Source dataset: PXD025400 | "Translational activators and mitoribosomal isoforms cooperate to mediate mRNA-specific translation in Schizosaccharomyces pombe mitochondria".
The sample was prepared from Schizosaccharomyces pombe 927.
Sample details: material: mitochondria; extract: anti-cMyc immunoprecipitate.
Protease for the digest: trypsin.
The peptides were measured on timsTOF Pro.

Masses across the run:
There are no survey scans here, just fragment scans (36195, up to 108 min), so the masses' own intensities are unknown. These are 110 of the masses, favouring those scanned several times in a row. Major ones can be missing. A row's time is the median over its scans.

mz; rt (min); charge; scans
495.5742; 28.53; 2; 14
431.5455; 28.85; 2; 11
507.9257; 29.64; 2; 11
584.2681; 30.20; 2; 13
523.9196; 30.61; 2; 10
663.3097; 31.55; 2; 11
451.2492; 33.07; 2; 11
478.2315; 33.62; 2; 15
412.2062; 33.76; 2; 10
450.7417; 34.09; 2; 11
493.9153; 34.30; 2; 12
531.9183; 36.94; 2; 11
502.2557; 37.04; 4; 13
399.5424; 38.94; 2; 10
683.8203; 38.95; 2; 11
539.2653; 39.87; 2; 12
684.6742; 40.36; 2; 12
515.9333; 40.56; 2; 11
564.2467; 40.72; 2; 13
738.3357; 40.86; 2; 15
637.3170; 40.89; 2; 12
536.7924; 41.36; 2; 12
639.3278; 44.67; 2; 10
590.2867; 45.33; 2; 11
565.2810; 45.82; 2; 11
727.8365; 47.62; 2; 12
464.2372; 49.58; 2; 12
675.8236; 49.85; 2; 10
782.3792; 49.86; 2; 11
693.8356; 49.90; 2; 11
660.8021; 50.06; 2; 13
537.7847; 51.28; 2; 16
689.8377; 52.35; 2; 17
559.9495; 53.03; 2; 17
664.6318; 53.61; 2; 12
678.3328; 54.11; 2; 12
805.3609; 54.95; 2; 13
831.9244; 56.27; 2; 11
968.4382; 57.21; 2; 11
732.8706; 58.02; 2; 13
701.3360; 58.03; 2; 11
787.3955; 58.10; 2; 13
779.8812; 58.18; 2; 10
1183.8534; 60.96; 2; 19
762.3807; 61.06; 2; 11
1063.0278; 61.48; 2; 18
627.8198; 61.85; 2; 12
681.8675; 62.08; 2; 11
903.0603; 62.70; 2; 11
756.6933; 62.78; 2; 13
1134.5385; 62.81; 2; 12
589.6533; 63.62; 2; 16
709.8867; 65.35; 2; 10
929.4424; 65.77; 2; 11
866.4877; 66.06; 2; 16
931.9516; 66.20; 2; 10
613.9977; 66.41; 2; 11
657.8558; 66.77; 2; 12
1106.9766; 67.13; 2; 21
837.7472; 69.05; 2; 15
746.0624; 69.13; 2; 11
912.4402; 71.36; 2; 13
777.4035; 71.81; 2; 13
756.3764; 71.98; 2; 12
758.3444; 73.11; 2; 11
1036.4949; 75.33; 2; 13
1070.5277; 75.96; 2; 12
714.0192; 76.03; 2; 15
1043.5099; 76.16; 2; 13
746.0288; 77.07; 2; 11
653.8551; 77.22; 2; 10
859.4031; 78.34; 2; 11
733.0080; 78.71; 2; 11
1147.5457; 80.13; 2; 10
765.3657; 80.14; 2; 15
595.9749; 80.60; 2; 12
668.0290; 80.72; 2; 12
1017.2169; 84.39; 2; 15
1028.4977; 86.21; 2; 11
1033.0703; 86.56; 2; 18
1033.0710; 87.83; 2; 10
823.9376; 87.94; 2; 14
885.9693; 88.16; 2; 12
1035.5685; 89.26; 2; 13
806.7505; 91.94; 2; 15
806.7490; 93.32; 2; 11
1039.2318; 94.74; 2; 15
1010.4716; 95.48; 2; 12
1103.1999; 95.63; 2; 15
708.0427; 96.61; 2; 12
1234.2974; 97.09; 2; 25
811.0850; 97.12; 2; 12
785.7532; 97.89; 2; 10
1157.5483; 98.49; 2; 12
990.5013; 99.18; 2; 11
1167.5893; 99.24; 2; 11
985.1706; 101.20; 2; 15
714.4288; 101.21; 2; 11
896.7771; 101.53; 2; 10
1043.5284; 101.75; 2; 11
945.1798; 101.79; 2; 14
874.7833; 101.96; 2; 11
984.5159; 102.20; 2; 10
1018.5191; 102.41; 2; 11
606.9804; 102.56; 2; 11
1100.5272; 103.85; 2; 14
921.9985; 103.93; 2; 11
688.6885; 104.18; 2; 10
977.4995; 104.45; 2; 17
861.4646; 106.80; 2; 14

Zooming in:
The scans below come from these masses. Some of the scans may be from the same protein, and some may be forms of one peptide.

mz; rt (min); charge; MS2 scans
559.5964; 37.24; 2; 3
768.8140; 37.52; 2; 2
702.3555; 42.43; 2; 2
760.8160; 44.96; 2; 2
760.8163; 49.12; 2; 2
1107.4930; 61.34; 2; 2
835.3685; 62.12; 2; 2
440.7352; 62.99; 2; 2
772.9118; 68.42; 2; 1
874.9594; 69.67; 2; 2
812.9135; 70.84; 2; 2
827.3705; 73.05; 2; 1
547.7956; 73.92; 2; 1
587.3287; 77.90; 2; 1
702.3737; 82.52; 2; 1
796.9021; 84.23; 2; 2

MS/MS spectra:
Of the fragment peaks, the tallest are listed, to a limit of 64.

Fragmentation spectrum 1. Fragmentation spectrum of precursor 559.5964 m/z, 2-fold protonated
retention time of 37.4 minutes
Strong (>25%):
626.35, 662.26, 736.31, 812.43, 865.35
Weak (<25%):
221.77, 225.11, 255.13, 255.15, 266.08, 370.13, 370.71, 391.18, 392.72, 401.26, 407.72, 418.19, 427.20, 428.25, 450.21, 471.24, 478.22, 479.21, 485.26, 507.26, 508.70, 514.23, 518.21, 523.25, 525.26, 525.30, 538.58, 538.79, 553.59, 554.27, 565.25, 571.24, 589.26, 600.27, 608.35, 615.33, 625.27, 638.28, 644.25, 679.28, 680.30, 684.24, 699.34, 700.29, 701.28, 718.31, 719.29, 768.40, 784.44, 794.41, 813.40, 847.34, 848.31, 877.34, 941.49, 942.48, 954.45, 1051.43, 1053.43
Proposed peptide: unknown

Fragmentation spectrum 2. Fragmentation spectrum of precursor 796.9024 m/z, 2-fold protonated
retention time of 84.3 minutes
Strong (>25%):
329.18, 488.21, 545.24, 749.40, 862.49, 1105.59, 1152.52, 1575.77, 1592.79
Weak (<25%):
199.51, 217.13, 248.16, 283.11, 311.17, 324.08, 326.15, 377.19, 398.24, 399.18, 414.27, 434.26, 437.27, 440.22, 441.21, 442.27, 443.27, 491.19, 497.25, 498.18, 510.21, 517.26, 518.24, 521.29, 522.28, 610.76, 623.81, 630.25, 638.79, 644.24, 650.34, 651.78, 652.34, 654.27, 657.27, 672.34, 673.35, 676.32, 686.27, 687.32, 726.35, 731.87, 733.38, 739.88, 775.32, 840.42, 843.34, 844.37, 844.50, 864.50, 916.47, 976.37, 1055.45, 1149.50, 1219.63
Proposed peptide: DPFQGWIVESSVTK
Conf.: 99%
Lower-ranked matches: none close
Protein: Translation initiation factor IF-2, mitochondrial (SPBC1271.15c, O59683)
Fragment annotation:
mz,ion
248.16,y2
434.26,y4
488.21,b4
521.29,y5
545.24,b5
650.34,y6
749.40,y7
862.49,y8
1105.59,y10
1592.79,p

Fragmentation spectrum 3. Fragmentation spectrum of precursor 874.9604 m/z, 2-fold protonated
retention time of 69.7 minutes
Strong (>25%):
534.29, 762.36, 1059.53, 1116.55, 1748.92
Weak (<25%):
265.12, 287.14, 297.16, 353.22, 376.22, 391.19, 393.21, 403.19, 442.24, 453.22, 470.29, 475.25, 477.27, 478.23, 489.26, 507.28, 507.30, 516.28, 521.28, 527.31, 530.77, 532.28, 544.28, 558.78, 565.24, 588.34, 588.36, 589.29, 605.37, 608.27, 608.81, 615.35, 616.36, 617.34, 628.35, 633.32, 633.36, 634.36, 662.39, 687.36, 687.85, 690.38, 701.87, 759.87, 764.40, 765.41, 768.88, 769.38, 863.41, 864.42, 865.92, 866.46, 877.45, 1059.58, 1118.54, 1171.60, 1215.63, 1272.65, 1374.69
Proposed peptide: VLYTGVGPVTETDIER
Conf.: 99%
Lower-ranked matches: none close
Protein: Translation initiation factor IF-2, mitochondrial (SPBC1271.15c, O59683)
Fragment annotation:
mz,ion
265.12,int YT
353.22,int VGPV
376.22,b3
477.27,b4
516.28,b5-H2O
532.28,y4
534.29,b5
558.78,y10++
605.37,a6
615.35,b6-H2O
633.32,y5
633.36,b6
662.39,a7
687.36,y13++
690.38,b7
759.87,y14-H2O++
762.36,y6
768.88,y14++
863.41,y7
1059.53,y9
1116.55,y10
1215.63,y11
1272.65,y12

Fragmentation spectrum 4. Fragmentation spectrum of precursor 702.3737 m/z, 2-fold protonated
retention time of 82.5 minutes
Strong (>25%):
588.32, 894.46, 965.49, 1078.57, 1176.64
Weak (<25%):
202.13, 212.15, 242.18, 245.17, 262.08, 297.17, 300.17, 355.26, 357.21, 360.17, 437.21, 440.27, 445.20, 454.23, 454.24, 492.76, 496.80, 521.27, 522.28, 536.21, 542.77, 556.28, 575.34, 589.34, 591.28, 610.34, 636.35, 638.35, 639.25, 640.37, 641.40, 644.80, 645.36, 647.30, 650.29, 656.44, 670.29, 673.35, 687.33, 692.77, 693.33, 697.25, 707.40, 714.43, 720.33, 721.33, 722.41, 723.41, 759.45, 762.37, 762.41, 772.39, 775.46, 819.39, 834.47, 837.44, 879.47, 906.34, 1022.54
Proposed peptide: DLPIAGDLAYEVK
Conf.: 99%
Lower-ranked matches: none close
Protein: Translation initiation factor IF-2, mitochondrial (SPBC1271.15c, O59683)
Fragment annotation:
mz,ion
357.21,y3-H2O
521.27,y4-NH3
588.32,y11++
636.35,y12-NH3++
722.41,y6
837.44,y7
894.46,y8
965.49,y9
1078.57,y10

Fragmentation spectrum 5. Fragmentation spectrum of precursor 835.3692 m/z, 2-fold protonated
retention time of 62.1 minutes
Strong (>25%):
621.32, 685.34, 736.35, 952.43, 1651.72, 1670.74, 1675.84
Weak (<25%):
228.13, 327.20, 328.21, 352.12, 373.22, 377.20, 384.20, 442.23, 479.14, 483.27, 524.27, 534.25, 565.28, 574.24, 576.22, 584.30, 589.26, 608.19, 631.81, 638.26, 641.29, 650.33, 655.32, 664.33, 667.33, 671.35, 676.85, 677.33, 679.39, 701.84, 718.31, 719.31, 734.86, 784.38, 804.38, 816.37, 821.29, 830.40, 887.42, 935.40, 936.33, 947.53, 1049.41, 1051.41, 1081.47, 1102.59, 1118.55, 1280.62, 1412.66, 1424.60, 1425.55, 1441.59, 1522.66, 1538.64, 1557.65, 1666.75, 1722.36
Proposed peptide: INVDM[+15.9949]ESEDPFKTE
Conf.: 99%
Lower-ranked matches: none close
Protein: Uncharacterized amino-acid permease C15C4.04c (SPBC15C4.04c, O60113)
Fragment annotation:
mz,ion
228.13,b2
327.20,b3
373.22,int PFK
377.20,y3
442.23,b4
479.14,int DM[+15.9949]ES
524.27,y4
589.26,b5
621.32,y5
718.31,b6
736.35,y6
935.40,y8-NH3
952.43,y8
1049.41,b9
1081.47,y9
1424.60,y12-H2O
1425.55,y12-NH3
1522.66,b13
1538.64,y13-H2O

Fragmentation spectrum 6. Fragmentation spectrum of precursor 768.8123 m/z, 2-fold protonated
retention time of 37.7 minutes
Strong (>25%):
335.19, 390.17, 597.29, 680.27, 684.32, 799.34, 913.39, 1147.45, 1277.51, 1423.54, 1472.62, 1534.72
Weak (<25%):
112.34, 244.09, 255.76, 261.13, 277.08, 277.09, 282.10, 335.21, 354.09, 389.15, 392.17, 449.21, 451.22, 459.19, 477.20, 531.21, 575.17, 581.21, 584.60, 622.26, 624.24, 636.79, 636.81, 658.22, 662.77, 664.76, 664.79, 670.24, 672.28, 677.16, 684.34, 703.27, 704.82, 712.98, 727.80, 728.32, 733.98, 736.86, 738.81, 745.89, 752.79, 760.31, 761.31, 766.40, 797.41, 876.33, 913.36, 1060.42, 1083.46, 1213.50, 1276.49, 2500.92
Proposed peptide: LM[+15.9949]ESM[+15.9949]NDSFDSTK
Conf.: 99%
Lower-ranked matches: none close
Protein: Protein transport protein bet1 (bet1, O13932)
Fragment annotation:
mz,ion
261.13,b2
335.19,y3
390.17,b3
449.21,a4
459.19,b4-H2O
477.20,b4
597.29,y5
624.24,b5
684.32,y6
703.27,y12-H2O++
760.31,p-NH3++
799.34,y7
913.39,y8
1060.42,y9
1083.46,y10-CH4SO
1147.45,y10
1276.49,y11
1423.54,y12

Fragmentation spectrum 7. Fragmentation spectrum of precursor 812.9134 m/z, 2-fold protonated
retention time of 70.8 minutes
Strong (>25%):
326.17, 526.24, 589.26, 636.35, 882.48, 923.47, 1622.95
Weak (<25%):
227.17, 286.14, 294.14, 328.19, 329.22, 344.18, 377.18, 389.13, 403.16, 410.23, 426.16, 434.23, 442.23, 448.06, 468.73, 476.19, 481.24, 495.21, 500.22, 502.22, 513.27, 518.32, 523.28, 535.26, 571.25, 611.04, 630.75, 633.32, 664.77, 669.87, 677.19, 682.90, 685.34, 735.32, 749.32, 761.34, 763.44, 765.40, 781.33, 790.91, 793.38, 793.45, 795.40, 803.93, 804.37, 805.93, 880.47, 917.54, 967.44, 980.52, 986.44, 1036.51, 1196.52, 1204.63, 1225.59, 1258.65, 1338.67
Proposed peptide: ELTMNIGTEITSSTK
Conf.: 90%
Lower-ranked matches: none close
Protein: Protein transport protein bet1 (bet1, O13932)
Fragment annotation:
mz,ion
326.17,b3-H2O
344.18,b3
523.28,y5
571.25,b5-H2O
589.26,b5
636.35,y6
685.34,b6-NH3
765.40,y7
923.47,y9

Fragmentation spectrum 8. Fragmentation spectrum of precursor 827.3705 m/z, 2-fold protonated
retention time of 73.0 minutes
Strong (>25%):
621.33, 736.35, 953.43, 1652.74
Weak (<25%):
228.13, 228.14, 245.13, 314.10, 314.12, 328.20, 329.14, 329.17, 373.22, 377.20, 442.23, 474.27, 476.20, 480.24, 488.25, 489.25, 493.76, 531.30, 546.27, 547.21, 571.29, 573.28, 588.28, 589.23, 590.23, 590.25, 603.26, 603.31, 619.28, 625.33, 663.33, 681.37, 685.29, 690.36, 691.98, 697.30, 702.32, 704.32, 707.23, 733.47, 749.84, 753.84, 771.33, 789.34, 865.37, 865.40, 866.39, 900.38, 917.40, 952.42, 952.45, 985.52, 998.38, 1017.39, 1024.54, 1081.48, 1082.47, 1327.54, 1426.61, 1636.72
Compared with scan 5, the neutral mass is about 16.00 Da lighter. Shared peaks include that scan's b2, b4, y3, y5, y6, y8 and y9. Moved by the same mass: that scan's b5 to 573.28, b6 to 702.32.
Proposed peptide: INVDMESEDPFKTE
Conf.: 99%
Lower-ranked matches: none close
Protein: Uncharacterized amino-acid permease C15C4.04c (SPBC15C4.04c, O60113)
Fragment annotation:
mz,ion
228.13,b2
245.13,int PF
329.14,int NVD
373.22,int PFK
377.20,y3
442.23,b4
474.27,int PFKT
488.25,int DPFK
573.28,b5
603.31,y5-H2O
621.33,y5
685.29,b6-NH3
702.32,b6
736.35,y6
753.84,b13++
771.33,b7-H2O
789.34,b7
865.40,y7
900.38,b8-H2O
952.42,y8
1081.48,y9
1082.47,y9 M+1
1327.54,y11
1426.61,y12

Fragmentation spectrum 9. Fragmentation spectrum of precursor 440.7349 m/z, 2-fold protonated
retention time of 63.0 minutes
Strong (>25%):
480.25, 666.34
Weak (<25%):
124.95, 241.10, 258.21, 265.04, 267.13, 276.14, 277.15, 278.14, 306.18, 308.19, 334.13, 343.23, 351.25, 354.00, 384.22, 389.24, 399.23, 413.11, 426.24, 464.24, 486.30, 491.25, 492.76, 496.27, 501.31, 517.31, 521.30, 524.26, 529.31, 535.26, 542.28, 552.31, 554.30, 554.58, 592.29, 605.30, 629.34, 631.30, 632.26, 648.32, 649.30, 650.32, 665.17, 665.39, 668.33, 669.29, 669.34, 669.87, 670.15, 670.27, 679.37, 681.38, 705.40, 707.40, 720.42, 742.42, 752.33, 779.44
Proposed peptide: TIWAFSR
Conf.: 65%
Lower-ranked matches: none close
Protein: Uncharacterized amino-acid permease C15C4.04c (SPBC15C4.04c, O60113), if the peptide is right
Fragment annotation:
mz,ion
480.25,y4
648.32,y5-H2O
649.30,y5-NH3
666.34,y5

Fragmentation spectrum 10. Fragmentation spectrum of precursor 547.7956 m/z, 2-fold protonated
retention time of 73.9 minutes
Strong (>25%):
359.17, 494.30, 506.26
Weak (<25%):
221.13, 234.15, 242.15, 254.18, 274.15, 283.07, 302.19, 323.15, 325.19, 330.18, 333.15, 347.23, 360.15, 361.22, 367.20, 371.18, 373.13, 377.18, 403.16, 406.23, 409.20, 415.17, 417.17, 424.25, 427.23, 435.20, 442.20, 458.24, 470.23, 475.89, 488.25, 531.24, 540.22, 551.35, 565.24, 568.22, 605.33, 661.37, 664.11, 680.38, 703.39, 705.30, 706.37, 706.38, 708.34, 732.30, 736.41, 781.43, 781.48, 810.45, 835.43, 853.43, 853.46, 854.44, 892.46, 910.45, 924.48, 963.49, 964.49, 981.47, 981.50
Proposed peptide: IGAFTVPFDK
Conf.: 99%
Lower-ranked matches: none close
Protein: Translation initiation factor IF-2, mitochondrial (SPBC1271.15c, O59683)
Fragment annotation:
mz,ion
242.15,b3
427.23,y7++
488.25,y4-H2O
506.26,y4
605.33,y5
706.38,y6
835.43,y7-H2O
853.46,y7
924.48,y8
963.49,y9-H2O
964.49,y9-NH3
981.50,y9

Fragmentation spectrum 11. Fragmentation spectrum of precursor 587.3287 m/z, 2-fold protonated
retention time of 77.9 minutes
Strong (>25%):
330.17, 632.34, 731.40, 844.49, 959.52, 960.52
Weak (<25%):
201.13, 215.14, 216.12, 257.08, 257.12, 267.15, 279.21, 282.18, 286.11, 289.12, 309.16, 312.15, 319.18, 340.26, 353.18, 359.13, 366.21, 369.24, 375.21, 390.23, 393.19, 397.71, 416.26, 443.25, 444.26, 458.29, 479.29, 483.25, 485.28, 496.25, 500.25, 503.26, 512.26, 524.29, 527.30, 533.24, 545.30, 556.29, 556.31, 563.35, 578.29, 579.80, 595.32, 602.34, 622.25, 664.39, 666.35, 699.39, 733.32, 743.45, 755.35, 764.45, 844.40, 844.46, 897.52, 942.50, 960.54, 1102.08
Proposed peptide: TLDLVSEALGR
Conf.: 90%
Lower-ranked matches: none close
Fragment annotation:
mz,ion
215.14,b2
312.15,b3-H2O
330.17,b3
366.21,y7++
416.26,y4
443.25,b4
545.30,y5
632.34,y6
731.40,y7
844.49,y8
959.52,y9

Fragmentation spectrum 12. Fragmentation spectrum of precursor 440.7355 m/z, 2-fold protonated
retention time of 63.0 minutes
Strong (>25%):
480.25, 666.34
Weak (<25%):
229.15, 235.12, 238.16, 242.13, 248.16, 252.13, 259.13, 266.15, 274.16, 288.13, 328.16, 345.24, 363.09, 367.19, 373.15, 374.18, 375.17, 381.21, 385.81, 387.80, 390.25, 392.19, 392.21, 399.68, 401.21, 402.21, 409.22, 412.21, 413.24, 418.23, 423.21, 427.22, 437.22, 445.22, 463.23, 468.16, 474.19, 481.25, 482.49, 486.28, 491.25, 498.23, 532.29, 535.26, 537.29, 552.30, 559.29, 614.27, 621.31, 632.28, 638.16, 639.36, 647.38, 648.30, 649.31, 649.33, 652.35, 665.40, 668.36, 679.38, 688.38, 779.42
Proposed peptide: TIWAFSR
Conf.: 98%
Lower-ranked matches: none close
Protein: Uncharacterized amino-acid permease C15C4.04c (SPBC15C4.04c, O60113)
Fragment annotation:
mz,ion
381.21,y6-H2O++
392.19,y3-NH3
401.21,b3
409.22,y3
463.23,y4-NH3
480.25,y4
649.31,y5-NH3
666.34,y5
779.42,y6

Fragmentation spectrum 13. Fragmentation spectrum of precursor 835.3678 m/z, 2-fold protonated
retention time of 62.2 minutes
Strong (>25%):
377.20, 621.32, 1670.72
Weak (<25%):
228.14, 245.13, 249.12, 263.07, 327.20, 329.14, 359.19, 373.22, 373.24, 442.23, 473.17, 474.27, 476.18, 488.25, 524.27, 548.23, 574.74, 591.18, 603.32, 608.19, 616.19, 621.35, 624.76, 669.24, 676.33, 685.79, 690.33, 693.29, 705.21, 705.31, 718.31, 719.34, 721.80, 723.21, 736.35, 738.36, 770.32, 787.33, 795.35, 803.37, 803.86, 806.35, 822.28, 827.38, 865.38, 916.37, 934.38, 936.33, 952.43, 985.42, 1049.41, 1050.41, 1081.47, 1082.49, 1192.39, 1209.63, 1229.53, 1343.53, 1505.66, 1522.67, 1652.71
Same precursor as scan 5 and at about the same time. The peaks in common include that scan's b9, b13, y3, y4, y5, y6, y8 and y9.
Proposed peptide: INVDM[+15.9949]ESEDPFKTE
Conf.: 99%
Lower-ranked matches: none close
Protein: Uncharacterized amino-acid permease C15C4.04c (SPBC15C4.04c, O60113)
Fragment annotation:
mz,ion
228.14,b2
263.07,int DM[+15.9949]
327.20,b3
329.14,int NVD
359.19,y3-H2O
373.22,int PFK
377.20,y3
442.23,b4
474.27,int PFKT
476.18,int NVDM[+15.9949]
488.25,int DPFK
524.27,y4
603.32,y5-H2O
621.32,y5
718.31,b6
721.80,y12++
736.35,y6
770.32,y13-NH3++
787.33,b7-H2O
803.37,p-CH4SO++
865.38,y7
916.37,b8-H2O
934.38,b8
952.43,y8
1049.41,b9
1081.47,y9
1229.53,b11-CH4SO
1343.53,y11
1505.66,b13-NH3
1522.67,b13

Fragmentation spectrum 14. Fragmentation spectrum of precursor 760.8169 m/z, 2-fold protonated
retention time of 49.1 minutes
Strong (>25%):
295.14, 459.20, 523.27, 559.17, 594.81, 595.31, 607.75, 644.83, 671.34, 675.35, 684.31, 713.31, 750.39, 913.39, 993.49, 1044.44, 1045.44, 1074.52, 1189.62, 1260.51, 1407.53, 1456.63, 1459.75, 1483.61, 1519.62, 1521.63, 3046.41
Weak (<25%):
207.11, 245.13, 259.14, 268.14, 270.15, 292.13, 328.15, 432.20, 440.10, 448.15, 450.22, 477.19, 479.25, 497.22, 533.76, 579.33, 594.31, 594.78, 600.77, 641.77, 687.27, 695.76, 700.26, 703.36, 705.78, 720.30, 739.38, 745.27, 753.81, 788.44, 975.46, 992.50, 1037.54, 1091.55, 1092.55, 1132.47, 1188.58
Compared with scan 6, the neutral mass is about 15.99 Da lighter. The peaks in common include that scan's b4, y6 and y8. Shifted by that mass: scan 6's y9 to 1044.44, y11 to 1260.51, y12 to 1407.53.
Proposed peptide: LM[+15.9949]ESMNDSFDSTK
Conf.: 99%
Lower-ranked matches: none close
Protein: Protein transport protein bet1 (bet1, O13932)
Fragment annotation:
mz,ion
432.20,y4-H2O
448.15,int SMND
450.22,y4
459.20,b4-H2O
477.19,b4
684.31,y6
695.76,y12-NH3++
913.39,y8
1044.44,y9
1045.44,y9 M+1
1260.51,y11
1407.53,y12

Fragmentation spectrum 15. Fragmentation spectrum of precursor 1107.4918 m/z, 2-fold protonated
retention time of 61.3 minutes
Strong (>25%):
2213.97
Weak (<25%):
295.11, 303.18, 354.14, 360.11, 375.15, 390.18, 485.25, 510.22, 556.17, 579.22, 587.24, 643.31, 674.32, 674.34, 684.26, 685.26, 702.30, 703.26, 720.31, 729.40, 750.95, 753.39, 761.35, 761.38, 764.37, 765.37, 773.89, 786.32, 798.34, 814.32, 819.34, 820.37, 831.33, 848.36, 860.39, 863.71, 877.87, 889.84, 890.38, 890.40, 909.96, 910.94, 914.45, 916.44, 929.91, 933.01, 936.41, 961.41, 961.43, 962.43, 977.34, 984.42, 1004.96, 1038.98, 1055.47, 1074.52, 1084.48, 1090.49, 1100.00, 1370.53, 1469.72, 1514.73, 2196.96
Proposed peptide: QSNEQNFYELAESQNEQR
Conf.: 90%
Lower-ranked matches: none close
Protein: Translation initiation factor IF-2, mitochondrial (SPBC1271.15c, O59683)
Fragment annotation:
mz,ion
303.18,y2
587.24,b5
674.32,y5
684.26,b6-NH3
761.35,y6
831.33,b7-NH3
848.36,b7
890.40,y7
961.43,y8
1074.52,y9
2213.97,p

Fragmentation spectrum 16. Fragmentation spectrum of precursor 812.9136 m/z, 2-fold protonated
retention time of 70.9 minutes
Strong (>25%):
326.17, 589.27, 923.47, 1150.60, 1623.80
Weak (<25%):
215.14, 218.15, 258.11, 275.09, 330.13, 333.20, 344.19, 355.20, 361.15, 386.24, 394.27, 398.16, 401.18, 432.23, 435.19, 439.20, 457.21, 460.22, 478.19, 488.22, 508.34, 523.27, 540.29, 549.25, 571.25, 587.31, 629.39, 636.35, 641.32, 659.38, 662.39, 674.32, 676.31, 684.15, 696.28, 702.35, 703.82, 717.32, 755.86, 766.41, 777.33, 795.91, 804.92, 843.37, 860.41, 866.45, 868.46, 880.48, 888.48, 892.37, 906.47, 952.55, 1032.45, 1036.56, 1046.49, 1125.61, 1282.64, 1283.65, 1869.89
The same precursor as scan 7 and at about the same time. Shared peaks include that scan's b3, b5, y5, y6 and y9.
Proposed peptide: ELTMNIGTEITSSTK
Conf.: 99%
Lower-ranked matches: none close
Protein: Protein transport protein bet1 (bet1, O13932)
Fragment annotation:
mz,ion
215.14,a2
326.17,b3-H2O
344.19,b3
457.21,b4-H2O
523.27,y5
571.25,b5-H2O
589.27,b5
636.35,y6
641.32,y12++
702.35,b6
860.41,b8
866.45,y8
923.47,y9
1036.56,y10
1150.60,y11

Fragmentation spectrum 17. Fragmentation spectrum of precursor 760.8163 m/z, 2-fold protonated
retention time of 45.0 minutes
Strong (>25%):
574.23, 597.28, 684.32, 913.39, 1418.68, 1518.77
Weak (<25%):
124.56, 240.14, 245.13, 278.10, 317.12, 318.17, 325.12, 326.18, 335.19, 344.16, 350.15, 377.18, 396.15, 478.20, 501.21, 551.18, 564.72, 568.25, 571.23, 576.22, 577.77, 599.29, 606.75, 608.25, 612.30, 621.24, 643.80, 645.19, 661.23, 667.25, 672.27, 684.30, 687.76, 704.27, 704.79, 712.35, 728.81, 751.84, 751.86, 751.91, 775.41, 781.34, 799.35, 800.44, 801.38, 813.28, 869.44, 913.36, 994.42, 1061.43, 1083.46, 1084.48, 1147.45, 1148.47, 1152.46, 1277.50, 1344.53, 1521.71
Relative to scan 6, this peptide measures about 15.99 Da lighter. Shared peaks include scan 6's y3, y5, y6, y7, y8 and y10. Shifted by that mass: that scan's b5 to 608.25.
Proposed peptide: LMESM[+15.9949]NDSFDSTK
Conf.: 99%
Lower-ranked matches: none close
Protein: Protein transport protein bet1 (bet1, O13932)
Fragment annotation:
mz,ion
245.13,b2
318.17,y3-NH3
335.19,y3
574.23,y10++
597.28,y5
608.25,b5
672.27,y12-CH4SO++
684.32,y6
704.27,y12++
728.81,p-CH4SO++
781.34,y7-H2O
799.35,y7
913.39,y8
1083.46,y10-CH4SO
1147.45,y10

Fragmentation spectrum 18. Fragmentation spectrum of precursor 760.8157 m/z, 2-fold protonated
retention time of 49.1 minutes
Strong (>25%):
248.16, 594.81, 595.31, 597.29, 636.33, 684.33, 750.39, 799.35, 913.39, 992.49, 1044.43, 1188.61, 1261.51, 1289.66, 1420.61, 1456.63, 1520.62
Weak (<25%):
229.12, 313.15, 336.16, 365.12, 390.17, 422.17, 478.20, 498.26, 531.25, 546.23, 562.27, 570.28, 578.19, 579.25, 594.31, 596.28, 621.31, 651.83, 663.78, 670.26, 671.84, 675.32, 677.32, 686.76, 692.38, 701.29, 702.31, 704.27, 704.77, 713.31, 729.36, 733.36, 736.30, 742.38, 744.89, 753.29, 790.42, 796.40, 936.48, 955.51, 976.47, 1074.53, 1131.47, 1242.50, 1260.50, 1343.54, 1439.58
The same precursor as scan 17, but 4 min later. A modification may sit on another residue here, which would move the fragments between the two sites. The peaks in common include scan 17's y5, y6, y7, y8 and y12++.
Proposed peptide: LM[+15.9949]ESMNDSFDSTK
Conf.: 99%
Lower-ranked matches: none close
Protein: Protein transport protein bet1 (bet1, O13932)
Fragment annotation:
mz,ion
248.16,y2
390.17,b3
597.29,y5
684.33,y6
704.27,y12++
704.77,y12++ M+1
799.35,y7
913.39,y8
1044.43,y9
1131.47,y10
1242.50,y11-H2O
1260.50,y11
1343.54,y12-CH4SO
1520.62,p

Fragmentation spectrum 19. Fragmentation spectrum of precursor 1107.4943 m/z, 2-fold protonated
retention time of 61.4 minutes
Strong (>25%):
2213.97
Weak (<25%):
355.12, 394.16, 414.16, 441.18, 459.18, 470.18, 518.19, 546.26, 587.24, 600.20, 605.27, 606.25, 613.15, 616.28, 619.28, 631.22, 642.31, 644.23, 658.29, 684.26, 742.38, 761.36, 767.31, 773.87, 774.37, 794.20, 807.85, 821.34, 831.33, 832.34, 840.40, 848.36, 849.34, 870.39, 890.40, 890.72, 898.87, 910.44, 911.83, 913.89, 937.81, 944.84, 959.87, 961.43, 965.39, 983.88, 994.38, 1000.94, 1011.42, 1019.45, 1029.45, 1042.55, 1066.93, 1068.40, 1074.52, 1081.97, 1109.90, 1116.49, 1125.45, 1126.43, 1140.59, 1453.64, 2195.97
The same precursor as scan 15 and at about the same time. Shared peaks include that scan's b5, b7, y6, y7, y8 and y9.
Proposed peptide: QSNEQNFYELAESQNEQR
Conf.: 99%
Lower-ranked matches: none close
Protein: Translation initiation factor IF-2, mitochondrial (SPBC1271.15c, O59683)
Fragment annotation:
mz,ion
441.18,b4-H2O
459.18,b4
546.26,y4
587.24,b5
684.26,b6-NH3
761.36,y6
831.33,b7-NH3
832.34,b7-NH3 M+1
848.36,b7
890.40,y7
961.43,y8
994.38,b8-NH3
1011.42,b8
1074.52,y9
1453.64,b12
2213.97,p

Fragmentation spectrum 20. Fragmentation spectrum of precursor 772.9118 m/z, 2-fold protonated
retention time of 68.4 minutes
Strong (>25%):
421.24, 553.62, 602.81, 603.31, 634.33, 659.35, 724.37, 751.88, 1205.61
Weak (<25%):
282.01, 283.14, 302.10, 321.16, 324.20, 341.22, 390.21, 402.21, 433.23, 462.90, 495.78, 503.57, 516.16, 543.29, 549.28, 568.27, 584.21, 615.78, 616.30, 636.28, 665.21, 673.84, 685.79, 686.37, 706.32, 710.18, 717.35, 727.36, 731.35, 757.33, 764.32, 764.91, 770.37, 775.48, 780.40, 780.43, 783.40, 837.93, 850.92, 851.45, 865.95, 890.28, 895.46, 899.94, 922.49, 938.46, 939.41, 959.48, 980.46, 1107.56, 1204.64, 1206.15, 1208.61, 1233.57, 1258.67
Proposed peptide: QVLPGQAAQVYGWK
Conf.: 99%
Lower-ranked matches: none close
Protein: Translation initiation factor IF-2, mitochondrial (SPBC1271.15c, O59683)
Fragment annotation:
mz,ion
283.14,int PGQ
341.22,b3
390.21,y3
421.24,b4-NH3
602.81,y11++
603.31,y11++ M+1
659.35,y12++
780.40,y6
851.45,y7
922.49,y8
1107.56,y10

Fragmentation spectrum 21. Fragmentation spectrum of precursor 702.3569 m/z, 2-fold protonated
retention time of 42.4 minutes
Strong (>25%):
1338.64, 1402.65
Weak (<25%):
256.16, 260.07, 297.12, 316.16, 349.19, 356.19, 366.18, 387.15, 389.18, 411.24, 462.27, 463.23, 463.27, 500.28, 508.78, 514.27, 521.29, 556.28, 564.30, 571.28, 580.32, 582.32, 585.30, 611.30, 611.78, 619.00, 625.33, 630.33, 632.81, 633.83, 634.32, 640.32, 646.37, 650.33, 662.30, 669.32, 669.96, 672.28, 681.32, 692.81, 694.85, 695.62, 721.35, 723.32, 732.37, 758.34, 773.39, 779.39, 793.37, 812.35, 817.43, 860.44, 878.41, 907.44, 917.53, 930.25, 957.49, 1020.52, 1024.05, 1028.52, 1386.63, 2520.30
Proposed peptide: SGPAAIQEETSVSK
Conf.: 90%
Lower-ranked matches: none close
Protein: Translation initiation factor IF-2, mitochondrial (SPBC1271.15c, O59683)
Fragment annotation:
mz,ion
366.18,b5-H2O
521.29,y5
625.33,b7
630.33,y12++
650.33,y6
779.39,y7
907.44,y8
1020.52,y9

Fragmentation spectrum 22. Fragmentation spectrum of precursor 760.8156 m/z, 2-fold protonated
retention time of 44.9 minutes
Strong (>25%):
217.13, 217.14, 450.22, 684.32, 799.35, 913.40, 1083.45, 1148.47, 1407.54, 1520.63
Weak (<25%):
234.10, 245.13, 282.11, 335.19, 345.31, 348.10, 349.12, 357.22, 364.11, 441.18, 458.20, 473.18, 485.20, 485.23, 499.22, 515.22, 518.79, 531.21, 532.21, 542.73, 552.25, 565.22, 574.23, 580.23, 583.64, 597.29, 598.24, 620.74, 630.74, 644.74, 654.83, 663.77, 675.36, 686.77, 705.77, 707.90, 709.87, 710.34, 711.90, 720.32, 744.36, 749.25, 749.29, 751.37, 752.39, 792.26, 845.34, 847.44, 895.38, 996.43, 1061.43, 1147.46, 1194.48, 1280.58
The same precursor as scan 18, but 4 min earlier. A modification may sit on another residue here, which would move the fragments between the two sites. Recurring here: scan 18's y5, y6, y7 and y8.
Proposed peptide: LMESM[+15.9949]NDSFDSTK
Conf.: 99%
Lower-ranked matches: none close
Protein: Protein transport protein bet1 (bet1, O13932)
Fragment annotation:
mz,ion
217.14,a2
245.13,b2
335.19,y3
450.22,y4
565.22,y10-H2O++
574.23,y10++
597.29,y5
684.32,y6
799.35,y7
895.38,y8-H2O
913.40,y8
996.43,y9-CH4SO
1083.45,y10-CH4SO
1147.46,y10
1407.54,y12
1520.63,p

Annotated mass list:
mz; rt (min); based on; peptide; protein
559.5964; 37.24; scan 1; no label; -
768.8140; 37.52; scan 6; LM[+15.9949]ESM[+15.9949]NDSFDSTK; bet1
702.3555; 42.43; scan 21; SGPAAIQEETSVSK; SPBC1271.15c
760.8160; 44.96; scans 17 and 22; LMESM[+15.9949]NDSFDSTK; bet1
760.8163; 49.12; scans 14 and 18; LM[+15.9949]ESMNDSFDSTK; bet1
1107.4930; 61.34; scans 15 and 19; QSNEQNFYELAESQNEQR; SPBC1271.15c
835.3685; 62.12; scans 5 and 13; INVDM[+15.9949]ESEDPFKTE; SPBC15C4.04c
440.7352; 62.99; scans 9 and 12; TIWAFSR; SPBC15C4.04c
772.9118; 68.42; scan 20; QVLPGQAAQVYGWK; SPBC1271.15c
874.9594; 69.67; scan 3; VLYTGVGPVTETDIER; SPBC1271.15c
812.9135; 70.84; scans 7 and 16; ELTMNIGTEITSSTK; bet1
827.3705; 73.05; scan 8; INVDMESEDPFKTE; SPBC15C4.04c
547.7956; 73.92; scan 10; IGAFTVPFDK; SPBC1271.15c
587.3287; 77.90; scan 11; TLDLVSEALGR; -
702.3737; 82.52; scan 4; DLPIAGDLAYEVK; SPBC1271.15c
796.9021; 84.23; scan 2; DPFQGWIVESSVTK; SPBC1271.15c

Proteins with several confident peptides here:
- Scans 2, 3, 4, 10, 15, 19, 20 and 21: 7 peptides of Translation initiation factor IF-2, mitochondrial (SPBC1271.15c, O59683). These scans cover residues 208-217, 345-358, 401-427, 442-459, 468-481 and 514-529 of its 686 residues.
- Scans 5, 8, 12 and 13: 2 peptides of Uncharacterized amino-acid permease C15C4.04c (SPBC15C4.04c, O60113). These scans cover residues 374-380 and 529-542 of its 542 residues. Scan 9 may belong here too.
- Scans 6, 7, 14, 16, 17, 18 and 22: 2 peptides of Protein transport protein bet1 (bet1, O13932). These scans cover residues 50-77 of its 117 residues.